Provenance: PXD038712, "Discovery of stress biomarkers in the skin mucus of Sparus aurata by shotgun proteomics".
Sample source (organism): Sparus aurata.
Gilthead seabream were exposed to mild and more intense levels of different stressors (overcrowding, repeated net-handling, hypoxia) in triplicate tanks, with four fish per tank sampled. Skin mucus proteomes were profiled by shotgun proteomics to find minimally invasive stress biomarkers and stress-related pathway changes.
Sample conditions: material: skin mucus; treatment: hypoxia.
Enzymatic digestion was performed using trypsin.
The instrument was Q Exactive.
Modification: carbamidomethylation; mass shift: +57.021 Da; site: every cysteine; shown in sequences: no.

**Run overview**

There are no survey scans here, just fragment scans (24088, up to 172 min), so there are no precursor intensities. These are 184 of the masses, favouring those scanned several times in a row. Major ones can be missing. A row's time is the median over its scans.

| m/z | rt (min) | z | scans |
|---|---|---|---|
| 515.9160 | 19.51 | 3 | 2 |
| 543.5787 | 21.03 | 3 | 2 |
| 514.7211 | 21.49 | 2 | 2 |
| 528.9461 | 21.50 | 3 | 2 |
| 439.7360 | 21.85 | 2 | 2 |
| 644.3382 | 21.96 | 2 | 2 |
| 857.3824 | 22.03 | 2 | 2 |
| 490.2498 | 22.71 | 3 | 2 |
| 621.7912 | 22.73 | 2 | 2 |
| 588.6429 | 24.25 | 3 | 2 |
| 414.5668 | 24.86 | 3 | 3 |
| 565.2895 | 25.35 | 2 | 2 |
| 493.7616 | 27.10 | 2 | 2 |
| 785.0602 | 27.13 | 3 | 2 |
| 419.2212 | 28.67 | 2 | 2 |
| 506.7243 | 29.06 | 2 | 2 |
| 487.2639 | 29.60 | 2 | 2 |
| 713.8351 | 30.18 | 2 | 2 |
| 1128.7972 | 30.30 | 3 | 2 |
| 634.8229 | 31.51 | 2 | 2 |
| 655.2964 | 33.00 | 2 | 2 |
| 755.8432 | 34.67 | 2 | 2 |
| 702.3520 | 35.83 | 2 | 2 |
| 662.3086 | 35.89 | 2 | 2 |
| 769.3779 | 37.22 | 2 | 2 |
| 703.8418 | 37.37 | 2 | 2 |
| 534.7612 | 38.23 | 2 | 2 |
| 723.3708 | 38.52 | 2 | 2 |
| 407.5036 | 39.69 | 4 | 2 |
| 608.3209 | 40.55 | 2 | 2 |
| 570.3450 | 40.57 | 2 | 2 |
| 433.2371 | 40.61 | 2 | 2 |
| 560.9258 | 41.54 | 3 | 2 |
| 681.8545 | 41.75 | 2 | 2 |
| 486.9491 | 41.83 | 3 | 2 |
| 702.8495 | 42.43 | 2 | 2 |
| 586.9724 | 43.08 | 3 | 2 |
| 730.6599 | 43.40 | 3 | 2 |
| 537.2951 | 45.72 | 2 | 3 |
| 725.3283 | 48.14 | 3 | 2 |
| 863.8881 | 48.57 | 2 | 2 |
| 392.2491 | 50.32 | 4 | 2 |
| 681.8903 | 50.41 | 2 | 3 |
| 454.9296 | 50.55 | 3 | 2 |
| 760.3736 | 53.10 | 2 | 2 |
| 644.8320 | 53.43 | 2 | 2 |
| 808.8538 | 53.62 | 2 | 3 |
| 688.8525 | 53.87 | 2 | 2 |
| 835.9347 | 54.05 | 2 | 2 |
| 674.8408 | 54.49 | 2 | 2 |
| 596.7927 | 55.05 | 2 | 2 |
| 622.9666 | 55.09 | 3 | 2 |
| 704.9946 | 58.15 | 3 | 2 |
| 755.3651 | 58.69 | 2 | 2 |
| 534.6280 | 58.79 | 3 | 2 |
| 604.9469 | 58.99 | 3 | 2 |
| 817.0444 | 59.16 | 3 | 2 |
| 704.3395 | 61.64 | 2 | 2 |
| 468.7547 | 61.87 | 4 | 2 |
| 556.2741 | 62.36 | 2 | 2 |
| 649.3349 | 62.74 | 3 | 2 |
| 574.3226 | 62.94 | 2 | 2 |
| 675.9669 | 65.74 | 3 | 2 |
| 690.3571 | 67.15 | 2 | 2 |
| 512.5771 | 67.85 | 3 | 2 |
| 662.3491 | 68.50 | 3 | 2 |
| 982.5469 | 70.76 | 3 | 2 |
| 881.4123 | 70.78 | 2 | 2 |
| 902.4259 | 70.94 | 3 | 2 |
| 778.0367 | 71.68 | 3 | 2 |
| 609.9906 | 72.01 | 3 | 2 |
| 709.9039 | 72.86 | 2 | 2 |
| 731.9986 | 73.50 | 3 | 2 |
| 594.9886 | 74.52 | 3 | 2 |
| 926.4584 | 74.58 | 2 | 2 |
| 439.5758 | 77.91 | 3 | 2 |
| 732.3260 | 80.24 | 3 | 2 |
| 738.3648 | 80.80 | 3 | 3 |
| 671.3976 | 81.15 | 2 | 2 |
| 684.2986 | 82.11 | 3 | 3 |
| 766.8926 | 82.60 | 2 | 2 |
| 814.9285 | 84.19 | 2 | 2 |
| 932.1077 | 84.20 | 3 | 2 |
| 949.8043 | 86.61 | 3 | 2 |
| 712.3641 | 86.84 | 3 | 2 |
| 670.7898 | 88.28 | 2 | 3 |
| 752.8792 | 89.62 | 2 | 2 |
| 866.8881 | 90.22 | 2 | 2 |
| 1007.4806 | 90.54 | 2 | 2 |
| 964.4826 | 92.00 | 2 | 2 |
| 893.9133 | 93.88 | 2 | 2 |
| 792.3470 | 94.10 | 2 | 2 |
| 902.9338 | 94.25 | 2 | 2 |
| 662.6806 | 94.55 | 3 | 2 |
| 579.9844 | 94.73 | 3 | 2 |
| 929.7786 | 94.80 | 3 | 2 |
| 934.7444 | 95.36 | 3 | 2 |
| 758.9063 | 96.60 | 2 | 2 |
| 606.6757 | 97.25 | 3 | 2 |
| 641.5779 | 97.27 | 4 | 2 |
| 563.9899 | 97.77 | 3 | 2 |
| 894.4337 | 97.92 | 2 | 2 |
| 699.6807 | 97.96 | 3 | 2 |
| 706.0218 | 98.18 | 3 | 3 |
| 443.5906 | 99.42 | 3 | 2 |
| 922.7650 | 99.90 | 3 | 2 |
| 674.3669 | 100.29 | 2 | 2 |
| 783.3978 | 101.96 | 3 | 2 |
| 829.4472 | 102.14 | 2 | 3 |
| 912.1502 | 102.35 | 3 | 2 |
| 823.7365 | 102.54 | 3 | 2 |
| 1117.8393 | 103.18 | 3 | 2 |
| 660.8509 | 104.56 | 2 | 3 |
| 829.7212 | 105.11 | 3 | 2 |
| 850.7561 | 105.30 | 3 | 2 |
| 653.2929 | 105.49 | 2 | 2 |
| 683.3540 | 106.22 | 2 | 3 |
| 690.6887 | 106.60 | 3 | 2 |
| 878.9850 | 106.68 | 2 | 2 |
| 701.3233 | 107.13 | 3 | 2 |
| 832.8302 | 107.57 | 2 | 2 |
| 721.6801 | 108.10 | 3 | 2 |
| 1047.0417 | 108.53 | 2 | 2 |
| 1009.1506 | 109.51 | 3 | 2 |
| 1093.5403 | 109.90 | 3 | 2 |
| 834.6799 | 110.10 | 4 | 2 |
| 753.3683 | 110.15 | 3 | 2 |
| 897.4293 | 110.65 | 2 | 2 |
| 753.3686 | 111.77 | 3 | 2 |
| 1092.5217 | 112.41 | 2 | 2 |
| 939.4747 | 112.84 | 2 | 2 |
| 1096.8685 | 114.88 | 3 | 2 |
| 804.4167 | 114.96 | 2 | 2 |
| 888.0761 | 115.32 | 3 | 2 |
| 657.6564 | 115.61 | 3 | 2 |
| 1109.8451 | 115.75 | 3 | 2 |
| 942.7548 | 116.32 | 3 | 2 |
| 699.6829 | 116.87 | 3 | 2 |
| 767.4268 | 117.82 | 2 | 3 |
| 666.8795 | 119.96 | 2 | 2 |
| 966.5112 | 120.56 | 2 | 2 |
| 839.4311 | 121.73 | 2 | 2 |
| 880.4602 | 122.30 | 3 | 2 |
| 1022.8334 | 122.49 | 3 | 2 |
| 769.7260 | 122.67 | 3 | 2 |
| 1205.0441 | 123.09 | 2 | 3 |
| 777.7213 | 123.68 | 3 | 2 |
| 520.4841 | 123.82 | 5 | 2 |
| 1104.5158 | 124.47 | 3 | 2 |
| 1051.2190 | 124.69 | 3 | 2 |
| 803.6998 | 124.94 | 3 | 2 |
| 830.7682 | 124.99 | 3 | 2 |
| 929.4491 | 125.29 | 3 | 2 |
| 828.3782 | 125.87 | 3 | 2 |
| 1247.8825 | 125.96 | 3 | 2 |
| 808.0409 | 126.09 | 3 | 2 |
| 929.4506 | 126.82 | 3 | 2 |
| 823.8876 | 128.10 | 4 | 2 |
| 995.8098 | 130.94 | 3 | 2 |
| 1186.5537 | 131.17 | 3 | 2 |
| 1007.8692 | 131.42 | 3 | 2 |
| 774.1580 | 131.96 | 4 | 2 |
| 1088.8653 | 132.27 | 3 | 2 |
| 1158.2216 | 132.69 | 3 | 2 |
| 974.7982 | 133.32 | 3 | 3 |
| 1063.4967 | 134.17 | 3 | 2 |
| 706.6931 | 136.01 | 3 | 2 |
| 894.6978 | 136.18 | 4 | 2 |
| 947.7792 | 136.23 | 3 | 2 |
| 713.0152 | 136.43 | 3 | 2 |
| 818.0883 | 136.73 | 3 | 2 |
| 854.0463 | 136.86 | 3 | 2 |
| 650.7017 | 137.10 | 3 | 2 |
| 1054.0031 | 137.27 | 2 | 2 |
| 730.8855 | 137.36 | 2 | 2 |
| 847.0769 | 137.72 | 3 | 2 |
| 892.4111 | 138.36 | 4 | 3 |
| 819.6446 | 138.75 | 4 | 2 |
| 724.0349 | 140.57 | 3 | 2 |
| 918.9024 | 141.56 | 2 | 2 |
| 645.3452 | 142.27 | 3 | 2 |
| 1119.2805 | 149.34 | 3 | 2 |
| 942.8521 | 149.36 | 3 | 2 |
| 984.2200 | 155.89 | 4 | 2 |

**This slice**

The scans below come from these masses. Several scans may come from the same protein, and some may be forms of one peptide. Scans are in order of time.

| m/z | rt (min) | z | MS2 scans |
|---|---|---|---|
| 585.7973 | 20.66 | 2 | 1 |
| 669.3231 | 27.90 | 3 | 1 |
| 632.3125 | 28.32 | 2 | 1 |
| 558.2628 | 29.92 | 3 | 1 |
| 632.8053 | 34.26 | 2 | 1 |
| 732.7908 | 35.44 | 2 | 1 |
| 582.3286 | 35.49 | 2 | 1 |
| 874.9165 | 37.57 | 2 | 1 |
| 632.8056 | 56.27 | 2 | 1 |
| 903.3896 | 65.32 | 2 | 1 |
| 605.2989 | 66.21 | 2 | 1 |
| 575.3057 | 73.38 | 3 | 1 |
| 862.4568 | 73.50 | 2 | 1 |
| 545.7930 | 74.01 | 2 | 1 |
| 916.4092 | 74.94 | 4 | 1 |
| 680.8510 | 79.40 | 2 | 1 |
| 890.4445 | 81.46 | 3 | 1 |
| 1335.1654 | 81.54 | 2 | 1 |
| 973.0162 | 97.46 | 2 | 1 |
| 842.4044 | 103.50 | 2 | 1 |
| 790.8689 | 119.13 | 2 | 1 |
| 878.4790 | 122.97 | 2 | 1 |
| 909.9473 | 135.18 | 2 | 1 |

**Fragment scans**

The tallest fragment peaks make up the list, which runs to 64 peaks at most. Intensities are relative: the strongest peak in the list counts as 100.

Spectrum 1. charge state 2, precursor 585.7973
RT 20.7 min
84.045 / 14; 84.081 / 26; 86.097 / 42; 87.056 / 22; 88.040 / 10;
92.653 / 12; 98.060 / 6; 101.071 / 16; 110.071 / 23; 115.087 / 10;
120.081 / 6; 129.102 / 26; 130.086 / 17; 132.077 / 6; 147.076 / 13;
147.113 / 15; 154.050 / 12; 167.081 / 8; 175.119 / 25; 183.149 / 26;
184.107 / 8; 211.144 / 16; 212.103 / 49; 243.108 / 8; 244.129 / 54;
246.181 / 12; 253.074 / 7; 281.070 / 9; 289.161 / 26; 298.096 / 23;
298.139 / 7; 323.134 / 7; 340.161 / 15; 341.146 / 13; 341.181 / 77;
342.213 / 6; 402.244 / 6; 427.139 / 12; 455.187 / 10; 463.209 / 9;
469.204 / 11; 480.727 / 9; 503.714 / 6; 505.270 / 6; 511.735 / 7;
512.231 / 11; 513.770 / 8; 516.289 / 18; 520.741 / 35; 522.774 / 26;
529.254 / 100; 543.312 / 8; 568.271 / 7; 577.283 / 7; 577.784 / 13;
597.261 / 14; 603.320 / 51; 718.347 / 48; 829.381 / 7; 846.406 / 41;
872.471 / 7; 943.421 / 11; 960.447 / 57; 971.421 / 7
Marked peaks:
mz,ion
84.045,imm(Q-17)
86.097,imm(L/I)
87.056,imm(N)
88.040,imm(D)
101.071,imm(Q)
175.119,y(1)
183.149,a(2)
184.107,internal-PN-28
211.144,b(2)
212.103,internal-PN
243.108,internal-NQ
289.161,y(2)
340.161,internal-PNQ
402.244,y(3)
455.187,internal-PNQD
480.727,y(8)(2+)
516.289,y(4)
520.741,y(9)-17(2+)
529.254,y(9)(2+)
568.271,b(5)
577.283,precursor-17(2+)
603.320,y(5)
718.347,y(6)
829.381,y(7)-17
846.406,y(7)
943.421,y(8)-17
960.447,y(8)
Suggested sequence: LPNQDSNINR
Est. probability: 0.99
Runners-up: none

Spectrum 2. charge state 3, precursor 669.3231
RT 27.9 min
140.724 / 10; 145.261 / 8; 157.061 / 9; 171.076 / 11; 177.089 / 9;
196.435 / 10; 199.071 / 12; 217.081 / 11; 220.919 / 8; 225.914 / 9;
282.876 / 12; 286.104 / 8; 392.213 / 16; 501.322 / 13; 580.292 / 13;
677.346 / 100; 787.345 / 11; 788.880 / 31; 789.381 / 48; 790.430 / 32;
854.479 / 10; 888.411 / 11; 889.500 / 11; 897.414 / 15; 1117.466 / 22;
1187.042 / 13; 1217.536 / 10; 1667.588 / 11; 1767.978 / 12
Marked peaks:
mz,ion
199.071,internal-ES-18
217.081,internal-ES
392.213,y(4)
580.292,y(6)
677.346,y(7)
787.345,b(7)
790.430,y(8)
889.500,y(9)
1117.466,b(10)
Suggested sequence: EKEEAAESDQVLPSTSGTK
Est. probability: 0.90
Runners-up: none

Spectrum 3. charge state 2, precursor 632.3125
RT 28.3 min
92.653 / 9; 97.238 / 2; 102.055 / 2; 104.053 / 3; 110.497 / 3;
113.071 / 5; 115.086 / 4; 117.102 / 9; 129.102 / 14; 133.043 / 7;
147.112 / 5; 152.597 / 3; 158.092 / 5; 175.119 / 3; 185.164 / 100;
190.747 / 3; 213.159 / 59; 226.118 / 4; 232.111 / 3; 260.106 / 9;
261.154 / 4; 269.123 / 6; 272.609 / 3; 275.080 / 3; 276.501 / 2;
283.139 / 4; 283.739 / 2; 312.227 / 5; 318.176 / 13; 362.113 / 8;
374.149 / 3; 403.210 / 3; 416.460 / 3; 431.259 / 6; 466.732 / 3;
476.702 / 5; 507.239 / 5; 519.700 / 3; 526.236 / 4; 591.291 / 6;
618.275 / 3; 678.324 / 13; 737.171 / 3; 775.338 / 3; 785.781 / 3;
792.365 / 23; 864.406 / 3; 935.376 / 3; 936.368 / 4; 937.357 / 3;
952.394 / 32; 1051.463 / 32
Marked peaks:
mz,ion
129.102,y(1)-18
133.043,imm(C(cam))
147.112,y(1)
185.164,a(2)
213.159,b(2)
232.111,internal-VC-28
260.106,internal-VC
261.154,y(2)
275.080,internal-CN
312.227,b(3)
318.176,y(3)
362.113,internal-CNS
374.149,internal-VCN
431.259,y(4)
476.702,y(8)(2+)
526.236,y(9)(2+)
591.291,y(5)
678.324,y(6)
775.338,y(7)-17
792.365,y(7)
935.376,y(8)-17
952.394,y(8)
1051.463,y(9)
Suggested sequence: VIVCNSCIGNK
Est. probability: 0.99
Runners-up: none

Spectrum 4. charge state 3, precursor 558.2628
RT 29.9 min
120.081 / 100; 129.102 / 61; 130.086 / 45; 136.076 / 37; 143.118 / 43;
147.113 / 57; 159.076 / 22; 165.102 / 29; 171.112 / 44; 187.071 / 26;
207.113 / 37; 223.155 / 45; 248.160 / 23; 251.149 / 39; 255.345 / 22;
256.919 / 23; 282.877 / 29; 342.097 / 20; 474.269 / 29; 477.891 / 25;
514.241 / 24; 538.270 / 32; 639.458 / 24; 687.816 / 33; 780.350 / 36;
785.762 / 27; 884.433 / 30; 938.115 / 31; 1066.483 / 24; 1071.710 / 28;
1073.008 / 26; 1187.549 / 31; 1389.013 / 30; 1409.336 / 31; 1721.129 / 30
Marked peaks:
mz,ion
129.102,y(1)-18
130.086,y(1)-17
136.076,imm(Y)
143.118,a(2)
147.113,y(1)
171.112,b(2)
248.160,y(2)
780.350,y(14)(2+)
884.433,y(7)
1187.549,y(10)
Suggested sequence: LGEGEATMTKDEYTK
Est. probability: 0.90
Runners-up: none

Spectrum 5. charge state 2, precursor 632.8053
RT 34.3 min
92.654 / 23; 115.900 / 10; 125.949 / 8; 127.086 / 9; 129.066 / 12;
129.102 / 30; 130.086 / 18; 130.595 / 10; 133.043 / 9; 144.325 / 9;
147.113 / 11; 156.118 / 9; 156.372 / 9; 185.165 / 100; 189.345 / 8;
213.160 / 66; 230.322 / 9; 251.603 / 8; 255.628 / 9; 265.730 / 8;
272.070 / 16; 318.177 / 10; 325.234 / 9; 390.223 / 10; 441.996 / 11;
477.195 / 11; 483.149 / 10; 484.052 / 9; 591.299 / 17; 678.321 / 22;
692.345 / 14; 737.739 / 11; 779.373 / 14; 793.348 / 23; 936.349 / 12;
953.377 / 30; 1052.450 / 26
Compared with scan 3, the neutral mass is about 0.99 Da heavier. Shared peaks include that scan's b(2), y(1), y(3), y(5) and y(6). Moved by the same mass, divided by the ion's charge: scan 3's y(7) to 793.348, y(8) to 953.377, y(8)(2+) to 477.195, y(9) to 1052.450.
Marked peaks:
mz,ion
129.102,y(1)-18
130.086,y(1)-17
133.043,imm(C(cam))
147.113,y(1)
185.165,a(2)
213.160,b(2)
318.177,y(3)
477.195,y(8)(2+)
591.299,y(5)
678.321,y(6)
793.348,y(7)
936.349,y(8)-17
953.377,y(8)
1052.450,y(9)
Suggested sequence: VIVCN[Deamidated]SCIGNK
Est. probability: 0.98
Runners-up: none

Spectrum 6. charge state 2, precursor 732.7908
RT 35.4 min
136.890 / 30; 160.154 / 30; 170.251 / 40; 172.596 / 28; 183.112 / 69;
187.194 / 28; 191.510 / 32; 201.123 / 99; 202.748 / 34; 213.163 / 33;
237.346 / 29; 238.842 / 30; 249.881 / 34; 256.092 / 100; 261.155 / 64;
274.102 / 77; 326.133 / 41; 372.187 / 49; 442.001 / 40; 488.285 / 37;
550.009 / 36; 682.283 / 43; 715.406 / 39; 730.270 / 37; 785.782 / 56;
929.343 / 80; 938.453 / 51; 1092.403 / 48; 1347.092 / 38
Marked peaks:
mz,ion
256.092,b(3)-18
274.102,b(3)
682.283,y(5)
929.343,y(7)
1092.403,y(8)
Suggested sequence: GTDVYCSPCYDK
Est. probability: 0.90
Runners-up: none

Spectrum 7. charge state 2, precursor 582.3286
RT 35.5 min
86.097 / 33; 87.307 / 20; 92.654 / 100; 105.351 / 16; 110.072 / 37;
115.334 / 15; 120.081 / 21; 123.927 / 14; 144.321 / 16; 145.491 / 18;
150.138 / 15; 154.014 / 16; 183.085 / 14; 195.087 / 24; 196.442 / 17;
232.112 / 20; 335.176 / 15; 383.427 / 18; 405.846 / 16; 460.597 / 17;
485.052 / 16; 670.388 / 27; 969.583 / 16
Marked peaks:
mz,ion
86.097,imm(L/I)
110.072,imm(H)
195.087,b(2)
670.388,y(6)
969.583,y(9)
Suggested sequence: GHSIVPVVEAR
Est. probability: 0.60
Runners-up: none

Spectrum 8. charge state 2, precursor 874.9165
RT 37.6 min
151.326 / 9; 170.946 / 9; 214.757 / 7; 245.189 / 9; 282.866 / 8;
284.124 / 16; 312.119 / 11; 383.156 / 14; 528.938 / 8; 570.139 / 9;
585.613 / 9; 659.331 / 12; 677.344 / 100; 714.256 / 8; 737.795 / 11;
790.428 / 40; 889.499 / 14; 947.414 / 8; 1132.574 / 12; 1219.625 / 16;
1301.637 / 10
Against scan 2, the neutral mass is about 257.13 Da lighter. Shared peaks include scan 2's y(7), y(8) and y(9).
Marked peaks:
mz,ion
312.119,b(3)-18
383.156,b(4)-18
659.331,y(7)-18
677.344,y(7)
714.256,b(7)-18
790.428,y(8)
889.499,y(9)
1132.574,y(11)
1219.625,y(12)
Suggested sequence: EEAAESDQVLPSTSGTK
Est. probability: 0.90
Runners-up: none

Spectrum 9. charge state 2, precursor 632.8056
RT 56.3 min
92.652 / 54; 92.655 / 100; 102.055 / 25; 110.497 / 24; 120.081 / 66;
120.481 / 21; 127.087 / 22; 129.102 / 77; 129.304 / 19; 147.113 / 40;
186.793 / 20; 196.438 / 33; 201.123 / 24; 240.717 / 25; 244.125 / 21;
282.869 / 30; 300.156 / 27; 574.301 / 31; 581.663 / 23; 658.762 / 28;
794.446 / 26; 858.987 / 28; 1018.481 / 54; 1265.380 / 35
Marked peaks: no assignments
Suggested sequence: unidentified

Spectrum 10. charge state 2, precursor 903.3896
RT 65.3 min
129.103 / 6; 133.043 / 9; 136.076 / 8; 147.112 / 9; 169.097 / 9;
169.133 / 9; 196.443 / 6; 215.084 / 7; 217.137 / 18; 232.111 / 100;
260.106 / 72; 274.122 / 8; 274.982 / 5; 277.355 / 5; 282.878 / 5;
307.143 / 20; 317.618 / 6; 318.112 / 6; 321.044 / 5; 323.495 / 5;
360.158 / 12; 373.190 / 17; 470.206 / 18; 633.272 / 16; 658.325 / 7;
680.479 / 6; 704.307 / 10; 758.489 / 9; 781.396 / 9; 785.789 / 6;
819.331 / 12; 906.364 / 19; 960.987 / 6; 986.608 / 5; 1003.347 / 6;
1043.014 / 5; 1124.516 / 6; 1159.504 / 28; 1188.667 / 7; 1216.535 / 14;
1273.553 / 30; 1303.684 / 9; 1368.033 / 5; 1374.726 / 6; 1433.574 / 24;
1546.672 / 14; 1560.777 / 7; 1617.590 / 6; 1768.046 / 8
Marked peaks:
mz,ion
129.103,y(1)-18
133.043,a(1)
136.076,imm(Y)
147.112,y(1)
232.111,a(2)
260.106,b(2)
274.122,internal-IC
307.143,y(2)
373.190,b(3)
470.206,y(3)
633.272,y(4)
704.307,y(5)
819.331,y(6)
906.364,y(7)
1159.504,y(10)
1216.535,y(11)
1273.553,y(12)
1433.574,y(13)
1546.672,y(14)
Suggested sequence: CVICGGPGVSDAYYCK
Est. probability: 0.99
Runners-up: none

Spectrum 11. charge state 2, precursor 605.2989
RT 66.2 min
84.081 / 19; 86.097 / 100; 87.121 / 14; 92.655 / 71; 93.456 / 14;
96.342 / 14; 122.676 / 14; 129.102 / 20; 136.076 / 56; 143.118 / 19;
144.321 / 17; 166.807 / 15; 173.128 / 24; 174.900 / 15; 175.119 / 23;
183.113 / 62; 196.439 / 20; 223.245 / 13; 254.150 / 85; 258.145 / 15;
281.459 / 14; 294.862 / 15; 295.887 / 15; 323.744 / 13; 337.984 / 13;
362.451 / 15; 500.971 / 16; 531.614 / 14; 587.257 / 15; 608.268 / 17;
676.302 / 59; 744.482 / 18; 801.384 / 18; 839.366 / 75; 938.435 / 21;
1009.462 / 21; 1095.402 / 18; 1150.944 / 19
Marked peaks:
mz,ion
86.097,imm(L/I)
136.076,imm(Y)
173.128,a(2)
175.119,y(1)
183.113,b(2)-18
254.150,b(3)-18
258.145,internal-SAV
676.302,y(5)
839.366,y(6)
938.435,y(7)
1009.462,y(8)
Suggested sequence: LSAVYGEEWR
Est. probability: 0.99
Runners-up: none

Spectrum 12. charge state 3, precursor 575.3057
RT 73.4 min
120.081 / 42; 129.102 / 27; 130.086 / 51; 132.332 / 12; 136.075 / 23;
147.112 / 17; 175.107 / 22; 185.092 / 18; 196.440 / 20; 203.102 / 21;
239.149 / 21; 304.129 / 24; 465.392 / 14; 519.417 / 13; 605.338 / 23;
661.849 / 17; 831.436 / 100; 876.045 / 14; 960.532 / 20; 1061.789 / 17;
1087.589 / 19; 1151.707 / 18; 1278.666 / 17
Marked peaks:
mz,ion
120.081,imm(F)
175.107,a(2)
185.092,b(2)-18
203.102,b(2)
605.338,y(5)
831.436,y(7)
1087.589,y(9)
Suggested sequence: TTLSSFQKPEFSVPR
Est. probability: 0.90
Runners-up: none

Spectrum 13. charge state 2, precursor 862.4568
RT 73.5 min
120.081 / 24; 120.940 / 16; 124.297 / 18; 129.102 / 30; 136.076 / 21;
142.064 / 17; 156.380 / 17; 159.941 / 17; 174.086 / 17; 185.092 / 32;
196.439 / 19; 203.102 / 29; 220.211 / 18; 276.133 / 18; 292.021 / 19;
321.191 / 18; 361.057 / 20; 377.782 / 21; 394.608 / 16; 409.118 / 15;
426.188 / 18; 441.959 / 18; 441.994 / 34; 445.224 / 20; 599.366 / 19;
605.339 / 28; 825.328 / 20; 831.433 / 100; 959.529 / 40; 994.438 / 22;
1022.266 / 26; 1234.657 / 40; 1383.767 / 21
The same neutral mass as scan 12, in a different charge state and at about the same time. Recurring here: scan 12's b(2), y(5) and y(7).
Marked peaks:
mz,ion
120.081,imm(F)
185.092,b(2)-18
203.102,b(2)
605.339,y(5)
831.433,y(7)
959.529,y(8)
1234.657,y(10)
Suggested sequence: TTLSSFQKPEFSVPR
Est. probability: 0.90
Runners-up: none

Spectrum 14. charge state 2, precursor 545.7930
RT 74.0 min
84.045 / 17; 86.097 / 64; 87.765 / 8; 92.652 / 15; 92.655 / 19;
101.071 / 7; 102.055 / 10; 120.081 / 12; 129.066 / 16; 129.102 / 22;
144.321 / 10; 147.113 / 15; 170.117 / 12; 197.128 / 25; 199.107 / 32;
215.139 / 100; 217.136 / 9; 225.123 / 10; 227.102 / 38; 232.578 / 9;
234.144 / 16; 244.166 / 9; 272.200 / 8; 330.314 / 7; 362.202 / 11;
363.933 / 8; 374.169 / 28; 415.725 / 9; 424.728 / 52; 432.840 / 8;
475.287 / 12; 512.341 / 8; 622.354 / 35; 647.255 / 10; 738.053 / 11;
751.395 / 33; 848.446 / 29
Marked peaks:
mz,ion
84.045,imm(E-18)
86.097,imm(L/I)
101.071,imm(Q)
102.055,a(1)
120.081,imm(F)
129.102,y(1)-18
147.113,y(1)
199.107,internal-PE-28
215.139,a(2)
225.123,b(2)-18
227.102,internal-PE
234.144,y(2)
362.202,y(3)
374.169,internal-PEF
415.725,y(7)-18(2+)
424.728,y(7)(2+)
475.287,y(4)
622.354,y(5)
751.395,y(6)
848.446,y(7)
Suggested sequence: EIPEFLQSK
Est. probability: 0.99
Runners-up: none

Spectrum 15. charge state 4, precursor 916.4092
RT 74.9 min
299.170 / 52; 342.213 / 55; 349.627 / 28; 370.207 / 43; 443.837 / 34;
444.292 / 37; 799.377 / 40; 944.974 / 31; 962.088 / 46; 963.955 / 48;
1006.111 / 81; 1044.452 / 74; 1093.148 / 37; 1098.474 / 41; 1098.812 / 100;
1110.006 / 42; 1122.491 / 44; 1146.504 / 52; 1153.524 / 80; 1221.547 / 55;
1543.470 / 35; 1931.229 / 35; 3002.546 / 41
Marked peaks:
mz,ion
299.170,b(4)
342.213,a(5)
370.207,b(5)
444.292,y(4)
799.377,y(15)(2+)
963.955,y(18)(2+)
1006.111,y(28)(3+)
1098.474,y(30)(3+)
1098.812,y(30)(3+) M+1
1110.006,y(20)(2+)
1153.524,y(21)(2+)
1221.547,precursor(3+)
Suggested sequence: GGIAAYNMGDGNVHSYEN[Deamidated]VDGSTTGRDYSNDVVAR
Est. probability: 0.50
Runners-up: none

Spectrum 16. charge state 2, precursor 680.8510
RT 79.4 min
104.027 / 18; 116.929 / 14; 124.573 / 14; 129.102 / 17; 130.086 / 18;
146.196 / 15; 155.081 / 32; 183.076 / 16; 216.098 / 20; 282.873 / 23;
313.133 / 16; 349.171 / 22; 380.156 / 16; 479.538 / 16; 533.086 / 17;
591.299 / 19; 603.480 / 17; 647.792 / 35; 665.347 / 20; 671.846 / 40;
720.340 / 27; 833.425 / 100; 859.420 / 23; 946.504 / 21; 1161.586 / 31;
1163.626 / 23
Marked peaks:
mz,ion
129.102,y(1)-18
130.086,y(1)-17
183.076,b(2)-17
216.098,internal-SQ
349.171,y(3)
591.299,y(5)
671.846,precursor-18(2+)
720.340,y(6)
833.425,y(7)
946.504,y(8)
Suggested sequence: QASQILEELSDK
Est. probability: 0.99
Runners-up: none

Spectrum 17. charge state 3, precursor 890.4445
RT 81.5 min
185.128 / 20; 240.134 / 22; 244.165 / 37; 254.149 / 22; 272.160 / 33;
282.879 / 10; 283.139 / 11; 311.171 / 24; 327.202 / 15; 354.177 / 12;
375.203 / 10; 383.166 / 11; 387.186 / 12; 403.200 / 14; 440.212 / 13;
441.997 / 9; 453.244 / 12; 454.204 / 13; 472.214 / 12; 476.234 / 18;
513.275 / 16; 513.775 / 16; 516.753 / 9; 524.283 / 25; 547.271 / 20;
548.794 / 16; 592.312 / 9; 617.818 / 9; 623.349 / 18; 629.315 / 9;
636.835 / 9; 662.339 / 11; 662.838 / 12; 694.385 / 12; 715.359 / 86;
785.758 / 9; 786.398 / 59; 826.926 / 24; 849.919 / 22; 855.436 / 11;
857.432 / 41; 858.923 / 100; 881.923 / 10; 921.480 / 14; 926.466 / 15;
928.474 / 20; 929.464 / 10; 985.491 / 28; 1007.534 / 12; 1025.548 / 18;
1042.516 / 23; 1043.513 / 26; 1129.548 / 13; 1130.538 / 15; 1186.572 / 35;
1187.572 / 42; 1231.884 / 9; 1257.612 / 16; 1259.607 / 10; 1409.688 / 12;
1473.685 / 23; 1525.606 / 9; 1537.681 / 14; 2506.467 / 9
Marked peaks:
mz,ion
185.128,b(2)
244.165,a(3)
254.149,b(3)-18
272.160,b(3)
311.171,internal-NVP
387.186,y(3)-18
440.212,internal-NVPE
629.315,y(11)(2+)
715.359,y(6)
1186.572,y(10)
1187.572,y(10) M+1
1257.612,y(11)
Suggested sequence: IASPKVCGYVHAEAKDLDNVPEEK
Est. probability: 0.60
Runners-up: none

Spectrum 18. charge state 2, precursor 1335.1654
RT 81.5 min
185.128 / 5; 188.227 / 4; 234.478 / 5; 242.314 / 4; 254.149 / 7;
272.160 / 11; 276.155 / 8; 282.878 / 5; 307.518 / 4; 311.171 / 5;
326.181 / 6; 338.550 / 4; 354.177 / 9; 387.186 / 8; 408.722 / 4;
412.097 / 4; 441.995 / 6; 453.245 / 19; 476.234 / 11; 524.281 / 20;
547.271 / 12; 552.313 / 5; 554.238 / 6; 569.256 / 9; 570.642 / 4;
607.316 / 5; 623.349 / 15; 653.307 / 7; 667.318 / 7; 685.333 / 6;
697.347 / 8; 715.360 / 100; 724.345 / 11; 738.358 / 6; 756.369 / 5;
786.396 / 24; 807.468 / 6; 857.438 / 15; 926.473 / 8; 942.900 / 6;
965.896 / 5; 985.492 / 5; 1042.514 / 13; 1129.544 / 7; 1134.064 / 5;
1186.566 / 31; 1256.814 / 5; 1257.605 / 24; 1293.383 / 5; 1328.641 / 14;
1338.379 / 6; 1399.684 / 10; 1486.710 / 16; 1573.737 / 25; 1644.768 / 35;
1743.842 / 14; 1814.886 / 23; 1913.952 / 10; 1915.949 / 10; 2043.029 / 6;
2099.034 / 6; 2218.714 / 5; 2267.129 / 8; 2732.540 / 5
Marked peaks:
mz,ion
185.128,b(2)
254.149,b(3)-18
272.160,b(3)
276.155,y(2)
311.171,internal-NVP
387.186,y(3)-18
685.333,y(12)-17(2+)
697.347,y(6)-18
715.360,y(6)
Suggested sequence: IASPKVCGYVHAEAKDLDNVPEEK
Est. probability: 0.60
Runners-up: none

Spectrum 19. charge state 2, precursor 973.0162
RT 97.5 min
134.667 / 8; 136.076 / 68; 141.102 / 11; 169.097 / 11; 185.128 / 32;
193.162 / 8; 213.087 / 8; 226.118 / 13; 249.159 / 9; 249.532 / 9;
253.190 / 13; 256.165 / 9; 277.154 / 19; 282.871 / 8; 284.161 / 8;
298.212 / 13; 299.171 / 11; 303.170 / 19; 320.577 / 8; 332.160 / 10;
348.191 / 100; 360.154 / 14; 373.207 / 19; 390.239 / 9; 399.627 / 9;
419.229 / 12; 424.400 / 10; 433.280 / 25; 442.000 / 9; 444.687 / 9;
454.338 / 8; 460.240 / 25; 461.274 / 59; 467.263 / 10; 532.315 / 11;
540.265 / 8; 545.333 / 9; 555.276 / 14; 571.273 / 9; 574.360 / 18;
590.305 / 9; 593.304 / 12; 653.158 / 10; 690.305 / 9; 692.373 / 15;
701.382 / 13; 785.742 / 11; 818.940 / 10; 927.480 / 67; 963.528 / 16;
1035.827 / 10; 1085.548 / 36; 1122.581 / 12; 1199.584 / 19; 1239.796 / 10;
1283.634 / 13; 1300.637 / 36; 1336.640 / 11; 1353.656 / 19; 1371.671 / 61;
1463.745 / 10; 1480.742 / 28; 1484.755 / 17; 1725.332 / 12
Marked peaks:
mz,ion
136.076,imm(Y)
185.128,b(2)
249.159,internal-LY-28
277.154,internal-LY
298.212,internal-LIA
348.191,b(3)
373.207,y(3)
390.239,internal-LYL
433.280,a(4)
460.240,y(4)
461.274,b(4)
555.276,internal-PELQS
571.273,y(5)-17
574.360,b(5)
701.382,y(6)
927.480,y(8)
1085.548,y(10)
1199.584,y(11)
1300.637,y(12)
1353.656,y(13)-18
1371.671,y(13)
1484.755,y(14)
Suggested sequence: ALYLIATNGTPELQSPEK
Est. probability: 0.99
Runners-up: none
Further peaks fit a co-eluting peptide: IGQPAPDFSATAVVNGQFK, charge 2, m/z 974.00; its peaks: b(3) 299.171, b(5) 467.263, y(5) 593.304, y(6) 692.373, y(9) 963.528, y(14) 1480.742

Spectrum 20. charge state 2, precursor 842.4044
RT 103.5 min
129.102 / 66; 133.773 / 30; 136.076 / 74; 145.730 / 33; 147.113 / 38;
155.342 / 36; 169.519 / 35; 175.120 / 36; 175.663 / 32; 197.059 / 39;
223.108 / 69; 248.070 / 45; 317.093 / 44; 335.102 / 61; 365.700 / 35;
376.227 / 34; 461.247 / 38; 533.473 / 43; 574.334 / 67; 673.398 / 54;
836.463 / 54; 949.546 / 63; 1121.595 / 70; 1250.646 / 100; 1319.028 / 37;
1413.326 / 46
Marked peaks:
mz,ion
136.076,imm(Y)
175.120,y(1)
248.070,b(2)
317.093,b(3)-18
335.102,b(3)
461.247,y(5)
574.334,y(6)
673.398,y(7)
836.463,y(8)
949.546,y(9)
1121.595,y(11)
1250.646,y(12)
Suggested sequence: CSSVEGDLYVLTGAGR
Est. probability: 0.99
Runners-up: none

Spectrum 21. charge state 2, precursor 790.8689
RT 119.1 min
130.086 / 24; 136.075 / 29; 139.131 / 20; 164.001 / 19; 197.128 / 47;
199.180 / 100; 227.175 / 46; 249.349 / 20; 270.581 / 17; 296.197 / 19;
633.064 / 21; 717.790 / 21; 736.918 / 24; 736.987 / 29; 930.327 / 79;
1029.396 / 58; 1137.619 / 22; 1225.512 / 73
Marked peaks:
mz,ion
197.128,internal-PV
199.180,a(2)
227.175,b(2)
296.197,internal-PVV
930.327,y(7)
1029.396,y(8)
1225.512,y(10)
Suggested sequence: LLEPVVCMSDMMR
Est. probability: 0.90
Runners-up: none

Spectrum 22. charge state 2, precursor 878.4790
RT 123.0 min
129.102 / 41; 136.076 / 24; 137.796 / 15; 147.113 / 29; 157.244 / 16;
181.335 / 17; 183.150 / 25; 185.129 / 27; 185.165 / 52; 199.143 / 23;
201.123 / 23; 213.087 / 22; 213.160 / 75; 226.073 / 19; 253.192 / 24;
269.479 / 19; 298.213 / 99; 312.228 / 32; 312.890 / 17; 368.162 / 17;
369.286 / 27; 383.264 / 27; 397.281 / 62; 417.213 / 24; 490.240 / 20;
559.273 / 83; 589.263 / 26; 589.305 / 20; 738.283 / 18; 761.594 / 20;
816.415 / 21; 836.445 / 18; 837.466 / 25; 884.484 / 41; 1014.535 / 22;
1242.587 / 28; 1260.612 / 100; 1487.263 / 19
Marked peaks:
mz,ion
129.102,y(1)-18
147.113,y(1)
185.129,b(2)
201.123,y(2)-17
298.213,b(3)
312.228,internal-IVV
369.286,a(4)
397.281,b(4)
559.273,y(5)
589.263,internal-PFAEGS
816.415,y(8)
1260.612,y(12)
Suggested sequence: ALIVVPFAEGSIPDEAK
Est. probability: 0.90
Runners-up: none

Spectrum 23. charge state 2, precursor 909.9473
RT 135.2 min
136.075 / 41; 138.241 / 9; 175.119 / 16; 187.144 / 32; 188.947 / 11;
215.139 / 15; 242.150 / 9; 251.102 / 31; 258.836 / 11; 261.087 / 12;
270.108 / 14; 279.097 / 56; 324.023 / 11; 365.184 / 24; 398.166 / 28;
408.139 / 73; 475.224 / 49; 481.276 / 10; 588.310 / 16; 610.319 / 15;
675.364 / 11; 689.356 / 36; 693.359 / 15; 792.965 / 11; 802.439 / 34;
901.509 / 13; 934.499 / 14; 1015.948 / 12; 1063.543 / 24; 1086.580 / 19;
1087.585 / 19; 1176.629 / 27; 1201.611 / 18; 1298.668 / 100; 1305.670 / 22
Marked peaks: no assignments
Suggested sequence: not identified
Some peaks fit a peptide that may have been co-isolated: TLQGLEIELQSQLSMK, charge 2, m/z 909.49; its peaks: b(2) 215.139, y(3) 365.184, y(6) 693.359, y(8) 934.499, y(9) 1063.543, y(10) 1176.629, y(11) 1305.670

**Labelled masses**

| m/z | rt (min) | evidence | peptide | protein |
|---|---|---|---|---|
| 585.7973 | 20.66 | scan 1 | LPNQDSNINR | Nuclear GTPase SLIP-GC-like (A0A671Y207) |
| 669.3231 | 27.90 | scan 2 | EKEEAAESDQVLPSTSGTK | Nuclear GTPase SLIP-GC-like (A0A671Y207) |
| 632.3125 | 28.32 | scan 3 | VIVCNSCIGNK | Galectin (A0A671TPT3) |
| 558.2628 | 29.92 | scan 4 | LGEGEATMTKDEYTK | SNX5 |
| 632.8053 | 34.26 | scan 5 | VIVCN[Deamidated]SCIGNK | Galectin (A0A671TPT3) |
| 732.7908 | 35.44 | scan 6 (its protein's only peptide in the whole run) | GTDVYCSPCYDK | FHL1 (rests on one peptide) |
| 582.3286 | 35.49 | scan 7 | GHSIVPVVEAR (uncertain) | trim16, if the peptide is right |
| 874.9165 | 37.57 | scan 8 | EEAAESDQVLPSTSGTK | Nuclear GTPase SLIP-GC-like (A0A671Y207) |
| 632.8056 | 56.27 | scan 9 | unknown | - |
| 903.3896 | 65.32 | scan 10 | CVICGGPGVSDAYYCK | PHF5A |
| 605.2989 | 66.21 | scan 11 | LSAVYGEEWR | Nuclear GTPase SLIP-GC-like (A0A671Y207) |
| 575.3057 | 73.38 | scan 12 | TTLSSFQKPEFSVPR | SNX5 |
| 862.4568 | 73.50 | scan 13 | TTLSSFQKPEFSVPR | SNX5 |
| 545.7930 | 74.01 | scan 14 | EIPEFLQSK | Nuclear GTPase SLIP-GC-like (A0A671Y207) |
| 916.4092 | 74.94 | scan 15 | GGIAAYNMGDGNVHSYEN[Deamidated]VDGSTTGRDYSNDVVAR (uncertain) | a variant or close relative of Lysozyme g (A0A671VMJ6), if the peptide is right |
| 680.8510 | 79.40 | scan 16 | QASQILEELSDK | SH3GL1 |
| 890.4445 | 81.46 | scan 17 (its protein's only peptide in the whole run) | IASPKVCGYVHAEAKDLDNVPEEK (uncertain) | ADAM17, if the peptide is right (rests on one peptide) |
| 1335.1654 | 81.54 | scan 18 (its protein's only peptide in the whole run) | IASPKVCGYVHAEAKDLDNVPEEK (uncertain) | ADAM17, if the peptide is right (rests on one peptide) |
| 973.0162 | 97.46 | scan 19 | ALYLIATNGTPELQSPEK | PAK2 |
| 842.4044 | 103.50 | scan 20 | CSSVEGDLYVLTGAGR | si:ch73-54f23.2 |
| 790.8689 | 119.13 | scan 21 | LLEPVVCMSDMMR | VPS4B |
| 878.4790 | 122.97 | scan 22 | ALIVVPFAEGSIPDEAK | SRSF11 |
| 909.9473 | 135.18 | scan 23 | unknown | - |

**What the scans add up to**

- Scans 1, 2, 8, 11 and 14: 5 peptides of Nuclear GTPase SLIP-GC-like (LOC115575308, A0A671Y207). These scans cover residues 81-99, 151-160, 271-280 and 295-303 of its 836 residues.
- Scans 4, 12 and 13: 2 peptides of Sorting nexin (SNX5, A0A671YP77). These scans cover residues 55-69 and 111-125 of its 406 residues.